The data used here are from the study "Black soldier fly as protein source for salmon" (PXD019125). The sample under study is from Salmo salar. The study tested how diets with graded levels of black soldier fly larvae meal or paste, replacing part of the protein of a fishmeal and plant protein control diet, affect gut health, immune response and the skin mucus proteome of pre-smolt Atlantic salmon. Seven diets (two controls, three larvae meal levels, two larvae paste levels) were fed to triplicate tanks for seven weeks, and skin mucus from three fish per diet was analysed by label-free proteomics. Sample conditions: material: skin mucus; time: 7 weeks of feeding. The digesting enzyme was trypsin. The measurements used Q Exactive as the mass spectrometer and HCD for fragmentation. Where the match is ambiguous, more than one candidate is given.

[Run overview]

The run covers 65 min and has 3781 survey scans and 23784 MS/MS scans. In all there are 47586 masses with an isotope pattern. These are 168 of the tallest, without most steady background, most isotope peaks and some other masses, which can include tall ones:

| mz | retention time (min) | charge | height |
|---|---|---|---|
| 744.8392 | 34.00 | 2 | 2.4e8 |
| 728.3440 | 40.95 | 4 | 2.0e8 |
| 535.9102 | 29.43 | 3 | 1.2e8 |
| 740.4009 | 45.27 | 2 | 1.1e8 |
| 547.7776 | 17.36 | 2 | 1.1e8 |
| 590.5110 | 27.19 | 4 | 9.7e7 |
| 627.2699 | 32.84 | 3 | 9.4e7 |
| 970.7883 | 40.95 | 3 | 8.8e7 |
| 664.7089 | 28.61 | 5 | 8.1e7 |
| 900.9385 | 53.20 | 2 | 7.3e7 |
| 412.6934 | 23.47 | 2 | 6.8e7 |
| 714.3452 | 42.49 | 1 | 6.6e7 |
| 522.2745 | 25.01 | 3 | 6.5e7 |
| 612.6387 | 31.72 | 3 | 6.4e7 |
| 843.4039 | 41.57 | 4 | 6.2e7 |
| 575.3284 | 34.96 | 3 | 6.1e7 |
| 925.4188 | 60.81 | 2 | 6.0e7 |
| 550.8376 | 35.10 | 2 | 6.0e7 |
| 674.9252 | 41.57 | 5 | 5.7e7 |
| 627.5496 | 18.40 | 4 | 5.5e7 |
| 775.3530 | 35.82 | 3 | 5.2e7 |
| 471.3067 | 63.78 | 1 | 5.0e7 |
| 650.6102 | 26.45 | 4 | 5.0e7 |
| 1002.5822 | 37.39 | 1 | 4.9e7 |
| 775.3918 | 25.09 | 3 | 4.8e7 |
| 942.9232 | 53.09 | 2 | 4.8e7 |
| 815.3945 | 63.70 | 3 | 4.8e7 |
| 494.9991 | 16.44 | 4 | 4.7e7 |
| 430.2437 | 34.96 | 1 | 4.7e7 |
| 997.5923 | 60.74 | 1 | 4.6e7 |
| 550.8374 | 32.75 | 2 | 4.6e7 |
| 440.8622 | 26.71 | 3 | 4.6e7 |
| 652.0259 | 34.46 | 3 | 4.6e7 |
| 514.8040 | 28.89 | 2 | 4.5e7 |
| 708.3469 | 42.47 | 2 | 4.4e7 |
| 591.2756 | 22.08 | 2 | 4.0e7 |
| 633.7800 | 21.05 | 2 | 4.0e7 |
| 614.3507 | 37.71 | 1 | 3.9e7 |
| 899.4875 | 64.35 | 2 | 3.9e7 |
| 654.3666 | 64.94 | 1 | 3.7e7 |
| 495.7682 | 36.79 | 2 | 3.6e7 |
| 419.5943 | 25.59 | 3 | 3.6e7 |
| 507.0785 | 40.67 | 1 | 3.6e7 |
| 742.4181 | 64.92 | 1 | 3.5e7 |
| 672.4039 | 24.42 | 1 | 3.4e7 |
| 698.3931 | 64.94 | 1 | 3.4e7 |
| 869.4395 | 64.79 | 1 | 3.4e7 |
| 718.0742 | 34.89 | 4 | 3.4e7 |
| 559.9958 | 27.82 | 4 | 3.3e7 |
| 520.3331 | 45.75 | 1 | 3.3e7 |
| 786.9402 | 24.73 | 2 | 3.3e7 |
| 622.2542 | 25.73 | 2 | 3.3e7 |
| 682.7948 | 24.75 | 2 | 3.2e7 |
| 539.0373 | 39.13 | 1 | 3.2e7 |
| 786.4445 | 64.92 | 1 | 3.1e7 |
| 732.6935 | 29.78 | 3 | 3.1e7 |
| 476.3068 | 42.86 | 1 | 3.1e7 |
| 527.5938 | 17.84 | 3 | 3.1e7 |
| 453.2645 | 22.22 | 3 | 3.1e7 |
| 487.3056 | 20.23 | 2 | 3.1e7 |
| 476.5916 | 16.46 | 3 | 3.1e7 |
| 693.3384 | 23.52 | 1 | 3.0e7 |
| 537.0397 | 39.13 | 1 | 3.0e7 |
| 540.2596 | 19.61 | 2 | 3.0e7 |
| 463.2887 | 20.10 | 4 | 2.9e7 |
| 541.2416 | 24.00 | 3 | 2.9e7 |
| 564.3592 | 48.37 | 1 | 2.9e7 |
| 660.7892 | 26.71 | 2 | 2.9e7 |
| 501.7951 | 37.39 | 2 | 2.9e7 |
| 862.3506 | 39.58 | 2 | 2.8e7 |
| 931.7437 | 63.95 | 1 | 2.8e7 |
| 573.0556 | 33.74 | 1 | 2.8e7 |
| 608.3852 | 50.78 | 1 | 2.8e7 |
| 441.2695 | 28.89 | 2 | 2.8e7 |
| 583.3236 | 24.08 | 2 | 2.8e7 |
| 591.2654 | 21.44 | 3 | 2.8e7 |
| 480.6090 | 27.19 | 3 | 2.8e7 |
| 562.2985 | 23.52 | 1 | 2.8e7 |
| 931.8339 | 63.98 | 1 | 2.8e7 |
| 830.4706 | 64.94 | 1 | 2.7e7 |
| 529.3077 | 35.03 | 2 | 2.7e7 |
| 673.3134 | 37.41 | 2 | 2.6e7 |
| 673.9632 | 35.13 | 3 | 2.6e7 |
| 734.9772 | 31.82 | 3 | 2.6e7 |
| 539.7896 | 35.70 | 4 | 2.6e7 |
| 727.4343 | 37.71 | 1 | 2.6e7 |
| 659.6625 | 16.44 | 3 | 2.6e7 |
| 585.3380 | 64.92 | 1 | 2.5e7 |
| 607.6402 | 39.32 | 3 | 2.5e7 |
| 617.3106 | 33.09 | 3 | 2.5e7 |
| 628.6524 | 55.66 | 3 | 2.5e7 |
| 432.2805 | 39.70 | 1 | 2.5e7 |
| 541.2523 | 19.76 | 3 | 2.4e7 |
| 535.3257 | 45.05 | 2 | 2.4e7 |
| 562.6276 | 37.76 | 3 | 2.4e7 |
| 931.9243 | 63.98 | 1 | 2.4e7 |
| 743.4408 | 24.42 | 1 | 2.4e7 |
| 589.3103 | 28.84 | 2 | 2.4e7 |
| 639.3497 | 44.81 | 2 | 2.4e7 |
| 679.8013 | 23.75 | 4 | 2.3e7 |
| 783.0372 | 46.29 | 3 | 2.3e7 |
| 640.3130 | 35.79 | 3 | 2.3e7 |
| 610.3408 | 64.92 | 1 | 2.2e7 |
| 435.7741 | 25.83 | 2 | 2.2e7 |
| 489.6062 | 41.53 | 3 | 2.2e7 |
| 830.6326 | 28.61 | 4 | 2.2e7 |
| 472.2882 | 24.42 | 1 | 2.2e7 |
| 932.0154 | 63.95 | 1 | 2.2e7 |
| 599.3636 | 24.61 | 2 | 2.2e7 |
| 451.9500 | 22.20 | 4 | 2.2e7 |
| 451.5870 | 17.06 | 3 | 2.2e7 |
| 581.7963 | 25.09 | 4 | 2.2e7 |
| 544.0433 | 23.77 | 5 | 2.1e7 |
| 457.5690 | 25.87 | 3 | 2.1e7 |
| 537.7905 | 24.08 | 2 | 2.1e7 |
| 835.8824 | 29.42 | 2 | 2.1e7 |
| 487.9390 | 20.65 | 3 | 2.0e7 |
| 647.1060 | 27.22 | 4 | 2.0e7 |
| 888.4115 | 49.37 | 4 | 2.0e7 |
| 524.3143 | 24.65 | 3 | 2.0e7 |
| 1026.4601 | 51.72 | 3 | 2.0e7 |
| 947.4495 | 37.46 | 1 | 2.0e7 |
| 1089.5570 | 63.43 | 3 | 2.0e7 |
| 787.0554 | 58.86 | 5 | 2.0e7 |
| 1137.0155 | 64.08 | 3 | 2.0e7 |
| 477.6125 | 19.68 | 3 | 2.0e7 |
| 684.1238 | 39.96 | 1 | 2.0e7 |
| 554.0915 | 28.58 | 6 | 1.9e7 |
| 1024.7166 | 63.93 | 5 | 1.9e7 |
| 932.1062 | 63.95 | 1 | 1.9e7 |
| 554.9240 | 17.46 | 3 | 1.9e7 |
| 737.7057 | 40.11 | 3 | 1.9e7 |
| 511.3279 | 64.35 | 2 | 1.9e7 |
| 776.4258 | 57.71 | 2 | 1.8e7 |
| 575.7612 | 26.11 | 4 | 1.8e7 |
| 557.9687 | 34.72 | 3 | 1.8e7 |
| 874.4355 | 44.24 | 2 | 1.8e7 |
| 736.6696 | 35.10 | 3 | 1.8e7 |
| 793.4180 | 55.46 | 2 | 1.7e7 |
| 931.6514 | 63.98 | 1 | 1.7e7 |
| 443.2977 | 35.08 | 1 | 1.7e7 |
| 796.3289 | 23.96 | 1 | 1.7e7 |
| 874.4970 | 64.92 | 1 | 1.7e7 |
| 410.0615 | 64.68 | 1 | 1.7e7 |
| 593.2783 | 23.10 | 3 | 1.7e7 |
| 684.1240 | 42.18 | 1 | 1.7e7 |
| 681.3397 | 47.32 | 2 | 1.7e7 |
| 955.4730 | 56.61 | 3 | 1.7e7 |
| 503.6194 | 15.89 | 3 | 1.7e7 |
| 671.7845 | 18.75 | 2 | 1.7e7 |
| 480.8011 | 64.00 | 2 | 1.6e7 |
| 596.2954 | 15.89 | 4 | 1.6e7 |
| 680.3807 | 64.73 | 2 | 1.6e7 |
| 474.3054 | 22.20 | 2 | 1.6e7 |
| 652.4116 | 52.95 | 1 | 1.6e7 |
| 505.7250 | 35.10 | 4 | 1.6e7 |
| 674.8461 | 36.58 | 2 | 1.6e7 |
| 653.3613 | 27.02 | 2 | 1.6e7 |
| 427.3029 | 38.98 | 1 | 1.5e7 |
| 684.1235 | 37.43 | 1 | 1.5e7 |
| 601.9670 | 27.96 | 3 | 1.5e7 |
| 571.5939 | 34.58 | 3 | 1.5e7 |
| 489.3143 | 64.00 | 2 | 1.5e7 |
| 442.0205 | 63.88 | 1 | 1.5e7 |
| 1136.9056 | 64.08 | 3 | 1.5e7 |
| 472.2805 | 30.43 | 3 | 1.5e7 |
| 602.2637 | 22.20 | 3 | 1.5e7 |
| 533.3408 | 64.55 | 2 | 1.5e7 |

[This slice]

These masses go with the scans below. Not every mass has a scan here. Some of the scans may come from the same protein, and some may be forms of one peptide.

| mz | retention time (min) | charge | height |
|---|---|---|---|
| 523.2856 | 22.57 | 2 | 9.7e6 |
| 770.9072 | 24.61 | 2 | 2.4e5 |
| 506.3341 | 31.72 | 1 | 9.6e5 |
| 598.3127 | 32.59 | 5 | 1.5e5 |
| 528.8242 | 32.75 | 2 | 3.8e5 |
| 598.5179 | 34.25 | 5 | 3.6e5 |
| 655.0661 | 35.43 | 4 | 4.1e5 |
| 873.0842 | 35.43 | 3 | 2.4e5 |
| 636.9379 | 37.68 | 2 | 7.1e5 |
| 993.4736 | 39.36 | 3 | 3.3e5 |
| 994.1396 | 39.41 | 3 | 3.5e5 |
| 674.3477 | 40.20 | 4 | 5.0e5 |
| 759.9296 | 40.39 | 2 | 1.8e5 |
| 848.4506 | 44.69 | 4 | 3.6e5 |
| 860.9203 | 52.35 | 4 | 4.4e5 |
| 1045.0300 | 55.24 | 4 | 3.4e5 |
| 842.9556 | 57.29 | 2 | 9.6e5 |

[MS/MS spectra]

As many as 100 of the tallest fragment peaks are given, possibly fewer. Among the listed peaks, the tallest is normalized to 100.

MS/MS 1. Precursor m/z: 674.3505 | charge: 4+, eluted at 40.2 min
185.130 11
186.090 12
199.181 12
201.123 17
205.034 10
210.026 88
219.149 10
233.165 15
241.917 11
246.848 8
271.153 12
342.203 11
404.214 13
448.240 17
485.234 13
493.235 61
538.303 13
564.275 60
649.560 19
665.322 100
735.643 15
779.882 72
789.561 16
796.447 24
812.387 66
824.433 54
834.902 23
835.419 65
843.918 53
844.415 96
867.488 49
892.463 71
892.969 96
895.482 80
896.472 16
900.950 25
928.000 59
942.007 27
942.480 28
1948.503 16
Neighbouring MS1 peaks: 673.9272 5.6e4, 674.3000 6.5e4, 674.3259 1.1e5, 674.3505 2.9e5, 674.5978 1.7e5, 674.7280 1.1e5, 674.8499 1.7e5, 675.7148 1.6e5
Interpretation: GGRPLNTGAALQYVRDNVFTASSGSR
P(correct): 0.90
Protein: Collagen alpha-3(VI) chain isoform X1 (LOC106586061, A0ABM3DYG7)
Identified fragments: 493.235 is y5, 564.275 is y6 +A, 665.322 is y7 +T, 812.387 is y8 +F, 779.882 is y14²⁺, 843.918 is y15²⁺ +Q, 271.153 is b3 +GGR, 824.433 is b9, 895.482 is b10 +A, 448.240 is b10²⁺, 892.463 is b17²⁺, 942.007 is b18²⁺ +V, 834.902 is y15-H2O²⁺, 404.214 is b9-NH3²⁺, 796.447 is a9, 185.130 is internal-AL, 844.415 is y15²⁺+i, 892.969 is b17²⁺+i

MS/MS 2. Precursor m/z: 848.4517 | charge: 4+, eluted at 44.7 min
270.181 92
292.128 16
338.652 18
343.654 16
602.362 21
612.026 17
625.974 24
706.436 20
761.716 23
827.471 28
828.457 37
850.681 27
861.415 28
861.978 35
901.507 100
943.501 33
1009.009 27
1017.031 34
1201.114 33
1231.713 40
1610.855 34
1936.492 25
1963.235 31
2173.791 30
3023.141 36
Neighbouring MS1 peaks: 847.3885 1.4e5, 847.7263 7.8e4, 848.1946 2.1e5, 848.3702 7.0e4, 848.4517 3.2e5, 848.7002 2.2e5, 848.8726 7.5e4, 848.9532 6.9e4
Interpretation: VAVVQYSKDPAAQFYLNTYTTKGEILNTVR selected as M+1
P(correct): 0.60
Other contenders: anything else, 0.40
Protein: Collagen alpha-3(VI) chain isoform X1 (LOC106586061, A0ABM3DYG7), if the peptide is right
Identified fragments: 602.362 is y5, 901.507 is y8 +GEI, 1231.713 is y11 +TTK, 861.978 is y15²⁺, 943.501 is y16²⁺ +Y, 1017.031 is y17²⁺ +F, 270.181 is b3 +VAV, 827.471 is y7-NH3, 292.128 is internal-QY

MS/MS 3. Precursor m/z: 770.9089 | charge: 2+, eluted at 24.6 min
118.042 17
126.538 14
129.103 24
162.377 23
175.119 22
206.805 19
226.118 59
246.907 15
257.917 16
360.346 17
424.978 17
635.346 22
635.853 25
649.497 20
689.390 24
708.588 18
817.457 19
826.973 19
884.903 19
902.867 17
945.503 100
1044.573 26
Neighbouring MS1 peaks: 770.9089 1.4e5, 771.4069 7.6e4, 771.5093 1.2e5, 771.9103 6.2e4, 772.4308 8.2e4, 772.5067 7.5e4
Interpretation: SPSPQVQQTASAALR
P(correct): 0.90
Protein: Plakophilin-1 (LOC106566027, A0A1S3LFK0)
Identified fragments: 175.119 is y1 +R, 689.390 is y7, 945.503 is y9 +QQ, 1044.573 is y10 +V, 635.346 is y12²⁺ +PQ, 635.853 is y12²⁺+i

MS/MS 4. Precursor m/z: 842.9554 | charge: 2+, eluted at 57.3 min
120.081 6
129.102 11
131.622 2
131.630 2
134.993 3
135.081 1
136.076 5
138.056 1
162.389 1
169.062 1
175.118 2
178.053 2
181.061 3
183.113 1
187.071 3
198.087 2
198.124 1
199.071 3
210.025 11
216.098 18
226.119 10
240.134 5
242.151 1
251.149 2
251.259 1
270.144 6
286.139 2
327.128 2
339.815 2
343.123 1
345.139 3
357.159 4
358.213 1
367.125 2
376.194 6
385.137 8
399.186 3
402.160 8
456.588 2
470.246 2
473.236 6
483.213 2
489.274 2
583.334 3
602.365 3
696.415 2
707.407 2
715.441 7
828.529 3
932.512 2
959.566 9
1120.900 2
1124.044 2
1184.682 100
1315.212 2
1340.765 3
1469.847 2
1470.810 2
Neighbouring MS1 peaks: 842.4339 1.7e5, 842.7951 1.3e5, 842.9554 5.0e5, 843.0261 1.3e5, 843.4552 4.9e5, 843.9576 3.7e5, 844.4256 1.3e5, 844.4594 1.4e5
Interpretation: SQEGVPQMLILLSGGR
P(correct): 0.99
Protein: Collagen alpha-3(VI) chain isoform X1 (LOC106586061, A0ABM3DYG7)
Identified fragments: 175.118 is y1 +R, 376.194 is y4 +SGG, 489.274 is y5 +L, 602.365 is y6 +L, 715.441 is y7 +I, 828.529 is y8 +L, 959.566 is y9 +M, 1184.682 is y11 +PQ, 1340.765 is y13 +GV, 216.098 is b2 +SQ, 345.139 is b3 +E, 402.160 is b4 +G, 198.087 is b2-H2O, 199.071 is b2-NH3, 327.128 is b3-H2O, 385.137 is b4-NH3, 483.213 is b5-H2O, 169.062 is internal-EG-H2O, 187.071 is internal-EG, 198.124 is internal-PQ-CO, 226.119 is internal-PQ, 286.139 is internal-EGV, 357.159 is internal-PQM, 358.213 is internal-MLI

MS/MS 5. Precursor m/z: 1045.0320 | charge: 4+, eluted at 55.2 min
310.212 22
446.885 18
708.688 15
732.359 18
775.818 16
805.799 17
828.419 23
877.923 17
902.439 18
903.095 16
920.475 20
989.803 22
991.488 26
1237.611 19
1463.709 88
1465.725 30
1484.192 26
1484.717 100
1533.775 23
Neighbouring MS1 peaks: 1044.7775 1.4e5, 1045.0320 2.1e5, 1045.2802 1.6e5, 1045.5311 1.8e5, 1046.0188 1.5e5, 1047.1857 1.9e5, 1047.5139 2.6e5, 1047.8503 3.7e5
Interpretation: SALPVLTETVVVPYTGGVDETNKNLDPEVFYHATAC(cam)LR selected as M+1
P(correct): 0.60
Other contenders: anything else, 0.40
Protein: Plakophilin-1 (LOC106566027, A0A1S3LFK0), if the peptide is right
Identified fragments: 828.419 is y7, 991.488 is y8 +Y, 1237.611 is y10 +VF, 1463.709 is y12 +PE, 732.359 is y12²⁺, 903.095 is y24³⁺, 1484.192 is y26²⁺ +PY, 989.803 is y26³⁺, 310.212 is internal-LPV

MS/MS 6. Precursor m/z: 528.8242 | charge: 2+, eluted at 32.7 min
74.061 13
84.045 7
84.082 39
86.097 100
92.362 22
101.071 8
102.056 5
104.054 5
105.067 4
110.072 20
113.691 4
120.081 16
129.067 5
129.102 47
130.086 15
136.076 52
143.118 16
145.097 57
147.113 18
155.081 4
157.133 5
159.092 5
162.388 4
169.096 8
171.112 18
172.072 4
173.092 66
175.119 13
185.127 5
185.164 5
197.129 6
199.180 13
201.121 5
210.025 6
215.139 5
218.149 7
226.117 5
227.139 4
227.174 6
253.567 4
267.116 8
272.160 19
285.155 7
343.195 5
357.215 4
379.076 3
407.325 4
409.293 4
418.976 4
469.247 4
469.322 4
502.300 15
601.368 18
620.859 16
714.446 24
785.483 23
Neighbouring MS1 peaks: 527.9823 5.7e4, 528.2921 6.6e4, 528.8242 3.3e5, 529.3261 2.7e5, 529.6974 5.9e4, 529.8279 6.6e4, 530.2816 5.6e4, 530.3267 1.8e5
Interpretation: TAVALVGNLAK
P(correct): 0.99
Protein: Plakophilin-1 (LOC106566027, A0A1S3LFK0)
Identified fragments: 147.113 is y1 +K, 218.149 is y2 +A, 502.300 is y5 +GNL, 601.368 is y6 +V, 714.446 is y7 +L, 785.483 is y8 +A, 173.092 is b2 +TA, 272.160 is b3 +V, 343.195 is b4 +A, 129.102 is y1-H2O, 130.086 is y1-NH3, 201.121 is y2-NH3, 155.081 is b2-H2O, 74.061 is a1, 145.097 is a2, 143.118 is internal-AV-CO, 157.133 is internal-AL-CO, 171.112 is internal-AV, 172.072 is internal-GN, 185.127 is internal-AL, 285.155 is internal-GNL, 84.082 is imm K-NH3, 86.097 is imm L/I

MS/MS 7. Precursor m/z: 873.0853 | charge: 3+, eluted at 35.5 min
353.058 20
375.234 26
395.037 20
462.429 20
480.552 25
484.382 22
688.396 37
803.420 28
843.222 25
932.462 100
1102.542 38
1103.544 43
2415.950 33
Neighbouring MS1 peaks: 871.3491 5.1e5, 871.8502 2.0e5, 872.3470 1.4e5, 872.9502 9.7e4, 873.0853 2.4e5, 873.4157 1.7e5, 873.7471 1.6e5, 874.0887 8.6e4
Interpretation: ESEAHFYLNTYTTKEDVVDTVR
P(correct): 0.60
Other contenders: anything else, 0.40
Protein: Collagen alpha-3(VI) chain isoform X1 (LOC106586061, A0ABM3DYG7), if the peptide is right
Identified fragments: 375.234 is y3 +TVR, 688.396 is y6 +VVD, 803.420 is y7 +D, 932.462 is y8 +E

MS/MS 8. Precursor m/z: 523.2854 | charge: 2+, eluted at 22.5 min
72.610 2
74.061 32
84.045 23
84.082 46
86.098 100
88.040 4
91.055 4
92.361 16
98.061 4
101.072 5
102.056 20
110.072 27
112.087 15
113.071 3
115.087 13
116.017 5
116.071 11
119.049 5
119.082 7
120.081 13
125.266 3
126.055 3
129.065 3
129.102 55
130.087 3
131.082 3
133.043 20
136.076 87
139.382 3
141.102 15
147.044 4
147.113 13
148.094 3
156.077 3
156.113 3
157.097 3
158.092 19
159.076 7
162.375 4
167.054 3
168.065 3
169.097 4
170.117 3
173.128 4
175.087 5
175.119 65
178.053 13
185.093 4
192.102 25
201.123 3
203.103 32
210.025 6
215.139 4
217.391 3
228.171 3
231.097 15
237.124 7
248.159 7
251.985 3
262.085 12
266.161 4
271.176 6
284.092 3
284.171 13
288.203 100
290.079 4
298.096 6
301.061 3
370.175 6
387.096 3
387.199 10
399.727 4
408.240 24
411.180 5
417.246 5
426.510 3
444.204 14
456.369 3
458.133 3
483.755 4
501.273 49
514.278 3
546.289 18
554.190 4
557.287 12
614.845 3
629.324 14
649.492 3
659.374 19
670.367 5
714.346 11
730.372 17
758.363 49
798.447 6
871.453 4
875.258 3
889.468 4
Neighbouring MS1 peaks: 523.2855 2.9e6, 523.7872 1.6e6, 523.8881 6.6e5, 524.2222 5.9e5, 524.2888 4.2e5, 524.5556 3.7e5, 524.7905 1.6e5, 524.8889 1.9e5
Interpretation: TERLEELR
P(correct): 0.70
Other contenders: anything else, 0.30
Identified fragments: 175.119 is y1 +R, 288.203 is y2 +L, 417.246 is y3 +E, 546.289 is y4 +E, 659.374 is y5 +L, 408.240 is y6²⁺ +R, 231.097 is b2 +TE, 387.199 is b3 +R, 629.324 is b5 +LE, 758.363 is b6 +E, 871.453 is b7 +L, 158.092 is y1-NH3, 271.176 is y2-NH3, 798.447 is y6-NH3, 399.727 is y6-NH3²⁺, 370.175 is b3-NH3, 74.061 is a1, 203.103 is a2, 730.372 is a6, 514.278 is precursor-H2O²⁺, 84.045 is imm E-H2O, 86.098 is imm L/I, 102.056 is imm E, 112.087 is imm R-NH3

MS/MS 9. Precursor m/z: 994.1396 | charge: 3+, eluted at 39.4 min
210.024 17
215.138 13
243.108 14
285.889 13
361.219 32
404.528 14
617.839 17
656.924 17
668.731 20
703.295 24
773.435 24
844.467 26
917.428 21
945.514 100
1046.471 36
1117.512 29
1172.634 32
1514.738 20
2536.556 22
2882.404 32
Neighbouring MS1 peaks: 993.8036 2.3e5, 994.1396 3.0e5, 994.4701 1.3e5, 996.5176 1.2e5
Interpretation: SSQREDTLEAC(cam)C(cam)GALQNLTANQGIVSR selected as M+2
P(correct): 0.90
Protein: Plakophilin-1 (LOC106566027, A0A1S3LFK0)
Identified fragments: 361.219 is y3 +VSR, 773.435 is y7, 844.467 is y8 +A, 945.514 is y9 +T, 1172.634 is y11 +NL, 703.295 is b6, 917.428 is b8 +TL, 1046.471 is b9 +E, 1117.512 is b10 +A, 215.138 is internal-TL, 243.108 is internal-QN

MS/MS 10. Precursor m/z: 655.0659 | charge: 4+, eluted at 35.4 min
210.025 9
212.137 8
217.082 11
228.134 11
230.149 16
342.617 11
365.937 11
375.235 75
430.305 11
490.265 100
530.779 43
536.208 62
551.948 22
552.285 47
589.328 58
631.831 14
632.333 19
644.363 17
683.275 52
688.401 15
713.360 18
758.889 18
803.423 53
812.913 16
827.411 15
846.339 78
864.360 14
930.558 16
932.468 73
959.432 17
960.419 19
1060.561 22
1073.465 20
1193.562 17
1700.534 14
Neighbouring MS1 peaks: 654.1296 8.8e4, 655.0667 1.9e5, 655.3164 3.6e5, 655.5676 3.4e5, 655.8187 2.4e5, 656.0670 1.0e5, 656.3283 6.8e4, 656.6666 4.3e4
Interpretation: ESEAHFYLNTYTTKEDVVDTVR
P(correct): 0.99
Protein: Collagen alpha-3(VI) chain isoform X1 (LOC106586061, A0ABM3DYG7)
Identified fragments: 375.235 is y3 +TVR, 490.265 is y4 +D, 589.328 is y5 +V, 688.401 is y6 +V, 803.423 is y7 +D, 932.468 is y8 +E, 1060.561 is y9 +K, 530.779 is y9²⁺, 631.831 is y11²⁺ +TT, 713.360 is y12²⁺ +Y, 217.082 is b2 +ES, 864.360 is b7, 536.208 is b5-H2O, 683.275 is b6-H2O, 846.339 is b7-H2O, 959.432 is b8-H2O, 1073.465 is b9-H2O, 212.137 is internal-TK-H2O, 228.134 is internal-LN, 230.149 is internal-TK, 632.333 is y11²⁺+i

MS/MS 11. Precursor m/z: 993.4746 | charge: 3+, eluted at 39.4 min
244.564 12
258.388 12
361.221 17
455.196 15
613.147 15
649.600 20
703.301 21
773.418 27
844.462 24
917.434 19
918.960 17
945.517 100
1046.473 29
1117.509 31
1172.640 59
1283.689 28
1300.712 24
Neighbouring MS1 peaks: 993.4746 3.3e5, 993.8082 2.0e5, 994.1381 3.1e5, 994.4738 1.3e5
Interpretation: SSQREDTLEAC(cam)C(cam)GALQNLTANQGIVSR
P(correct): 0.90
Protein: Plakophilin-1 (LOC106566027, A0A1S3LFK0)
Identified fragments: 361.221 is y3 +VSR, 773.418 is y7, 844.462 is y8 +A, 945.517 is y9 +T, 1172.640 is y11 +NL, 1300.712 is y12 +Q, 703.301 is b6, 917.434 is b8 +TL, 1046.473 is b9 +E, 1117.509 is b10 +A, 1283.689 is y12-NH3

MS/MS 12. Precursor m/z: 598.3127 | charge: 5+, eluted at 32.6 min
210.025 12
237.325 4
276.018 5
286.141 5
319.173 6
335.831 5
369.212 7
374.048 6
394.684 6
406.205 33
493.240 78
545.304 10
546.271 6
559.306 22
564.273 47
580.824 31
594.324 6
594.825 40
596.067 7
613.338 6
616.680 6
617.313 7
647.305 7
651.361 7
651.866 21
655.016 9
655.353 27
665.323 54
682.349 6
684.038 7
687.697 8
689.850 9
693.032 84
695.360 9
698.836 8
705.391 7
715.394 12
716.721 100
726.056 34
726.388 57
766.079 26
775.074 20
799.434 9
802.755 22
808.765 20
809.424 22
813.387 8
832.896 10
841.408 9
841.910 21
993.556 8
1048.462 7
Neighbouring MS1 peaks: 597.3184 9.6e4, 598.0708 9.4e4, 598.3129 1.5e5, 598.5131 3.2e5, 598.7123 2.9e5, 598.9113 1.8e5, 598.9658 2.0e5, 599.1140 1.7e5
Compared with scan 1, the neutral mass is about 293.15 Da heavier. Shared peaks include scan 1's y5, y6 and y7. Moved by the same mass, divided by the ion's charge: scan 1's b10²⁺ to 594.825 (b12²⁺ here).
Interpretation: HRGGRPLNTGAALQYVRDNVFTASSGSR
P(correct): 0.90
Protein: Collagen alpha-3(VI) chain isoform X1 (LOC106586061, A0ABM3DYG7)
Identified fragments: 319.173 is y3 +GSR, 406.205 is y4 +S, 493.240 is y5 +S, 564.273 is y6 +A, 665.323 is y7 +T, 559.306 is b11²⁺, 594.825 is b12²⁺ +A, 651.361 is b13²⁺ +L, 715.394 is b14²⁺ +Q, 616.680 is b17³⁺ +YVR, 655.016 is b18³⁺ +D, 693.032 is b19³⁺ +N, 726.056 is b20³⁺ +V, 775.074 is b21³⁺ +F, 808.765 is b22³⁺ +T, 546.271 is y6-H2O, 647.305 is y7-H2O, 689.850 is y13-NH3²⁺, 726.388 is b20³⁺+i

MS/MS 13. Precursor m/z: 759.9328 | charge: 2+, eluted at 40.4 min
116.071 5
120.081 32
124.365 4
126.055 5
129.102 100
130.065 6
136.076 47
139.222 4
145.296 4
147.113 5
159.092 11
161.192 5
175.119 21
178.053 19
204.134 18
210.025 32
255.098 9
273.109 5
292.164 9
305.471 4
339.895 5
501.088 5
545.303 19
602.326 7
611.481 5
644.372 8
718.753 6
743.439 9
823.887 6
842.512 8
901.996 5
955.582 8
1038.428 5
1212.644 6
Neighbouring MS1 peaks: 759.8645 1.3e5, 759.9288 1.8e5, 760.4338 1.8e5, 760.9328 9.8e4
Interpretation: (ac)-TEYKLVVVGAGGVGK
P(correct): 0.99
Protein: GTPase HRas isoform X1 (rash, A0ABM3C992)
Identified fragments: 147.113 is y1 +K, 204.134 is y2 +G, 545.303 is y7, 644.372 is y8 +V, 743.439 is y9 +V, 842.512 is y10 +V, 955.582 is y11 +L, 273.109 is b2 +(ac)-TE, 129.102 is y1-H2O, 255.098 is b2-H2O, 116.071 is a1, 136.076 is imm Y

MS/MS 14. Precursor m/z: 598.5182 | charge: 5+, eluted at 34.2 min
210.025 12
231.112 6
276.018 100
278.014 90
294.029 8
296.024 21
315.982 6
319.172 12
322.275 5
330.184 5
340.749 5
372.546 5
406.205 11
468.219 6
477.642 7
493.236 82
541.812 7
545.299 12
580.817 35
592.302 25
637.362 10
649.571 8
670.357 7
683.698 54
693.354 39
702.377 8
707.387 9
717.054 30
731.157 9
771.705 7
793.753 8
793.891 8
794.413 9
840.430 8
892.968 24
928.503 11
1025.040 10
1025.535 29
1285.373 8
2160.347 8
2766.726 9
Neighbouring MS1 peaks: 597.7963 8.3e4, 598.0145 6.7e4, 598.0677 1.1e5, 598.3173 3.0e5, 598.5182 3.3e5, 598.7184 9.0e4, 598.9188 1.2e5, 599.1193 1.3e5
Interpretation: HKGGRPLNTGAALQYVRDNVFTVSSGSR selected as M+1
P(correct): 0.90
Protein: Collagen alpha-3(VI) chain isoform X1 (LOC106586061, A0ABM3DYG7)
Identified fragments: 319.172 is y3 +GSR, 406.205 is y4 +S, 493.236 is y5 +S, 592.302 is y6 +V, 693.354 is y7 +T, 840.430 is y8 +F, 793.891 is y14²⁺, 545.299 is b11²⁺, 580.817 is b12²⁺ +A, 637.362 is b13²⁺ +L, 1025.040 is b19²⁺, 683.698 is b19³⁺, 1025.535 is b19²⁺+i

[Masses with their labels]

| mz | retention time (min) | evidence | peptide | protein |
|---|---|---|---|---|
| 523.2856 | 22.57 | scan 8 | TERLEELR (uncertain) | - |
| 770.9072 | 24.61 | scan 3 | SPSPQVQQTASAALR | Plakophilin-1 (A0A1S3LFK0) |
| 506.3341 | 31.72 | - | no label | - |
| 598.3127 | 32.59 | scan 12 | HRGGRPLNTGAALQYVRDNVFTASSGSR | Collagen alpha-3(VI) chain isoform X1 (A0ABM3DYG7) |
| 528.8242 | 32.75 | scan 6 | TAVALVGNLAK | Plakophilin-1 (A0A1S3LFK0) |
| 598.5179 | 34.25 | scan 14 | HKGGRPLNTGAALQYVRDNVFTVSSGSR selected as M+1 | Collagen alpha-3(VI) chain isoform X1 (A0ABM3DYG7) |
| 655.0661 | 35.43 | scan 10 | ESEAHFYLNTYTTKEDVVDTVR | Collagen alpha-3(VI) chain isoform X1 (A0ABM3DYG7) |
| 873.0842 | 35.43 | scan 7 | ESEAHFYLNTYTTKEDVVDTVR (uncertain) | Collagen alpha-3(VI) chain isoform X1 (A0ABM3DYG7), if the peptide is right |
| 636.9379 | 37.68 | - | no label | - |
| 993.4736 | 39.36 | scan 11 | SSQREDTLEAC(cam)C(cam)GALQNLTANQGIVSR | Plakophilin-1 (A0A1S3LFK0) |
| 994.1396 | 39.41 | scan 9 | SSQREDTLEAC(cam)C(cam)GALQNLTANQGIVSR selected as M+2 | Plakophilin-1 (A0A1S3LFK0) |
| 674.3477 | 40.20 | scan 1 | GGRPLNTGAALQYVRDNVFTASSGSR | Collagen alpha-3(VI) chain isoform X1 (A0ABM3DYG7) |
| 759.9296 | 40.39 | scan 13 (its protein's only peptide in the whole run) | (ac)-TEYKLVVVGAGGVGK | rash (rests on one peptide) |
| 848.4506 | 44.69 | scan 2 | VAVVQYSKDPAAQFYLNTYTTKGEILNTVR selected as M+1 (uncertain) | Collagen alpha-3(VI) chain isoform X1 (A0ABM3DYG7), if the peptide is right |
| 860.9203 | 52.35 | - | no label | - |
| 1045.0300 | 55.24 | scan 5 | SALPVLTETVVVPYTGGVDETNKNLDPEVFYHATAC(cam)LR selected as M+1 (uncertain) | Plakophilin-1 (A0A1S3LFK0), if the peptide is right |
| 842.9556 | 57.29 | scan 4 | SQEGVPQMLILLSGGR | Collagen alpha-3(VI) chain isoform X1 (A0ABM3DYG7) |

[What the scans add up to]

- Scans 1, 4, 10, 12 and 14: 5 peptides of Collagen alpha-3(VI) chain isoform X1 (LOC106586061, A0ABM3DYG7). These scans cover residues 54-81, 254-297 and 428-449 of its 5490 residues. Scans 2 and 7 may belong here too.
- Scans 3, 6, 9 and 11: 3 peptides of Plakophilin-1 (LOC106566027, A0A1S3LFK0). These scans cover residues 327-341, 569-595 and 625-635 of its 758 residues. Scan 5 may belong here too.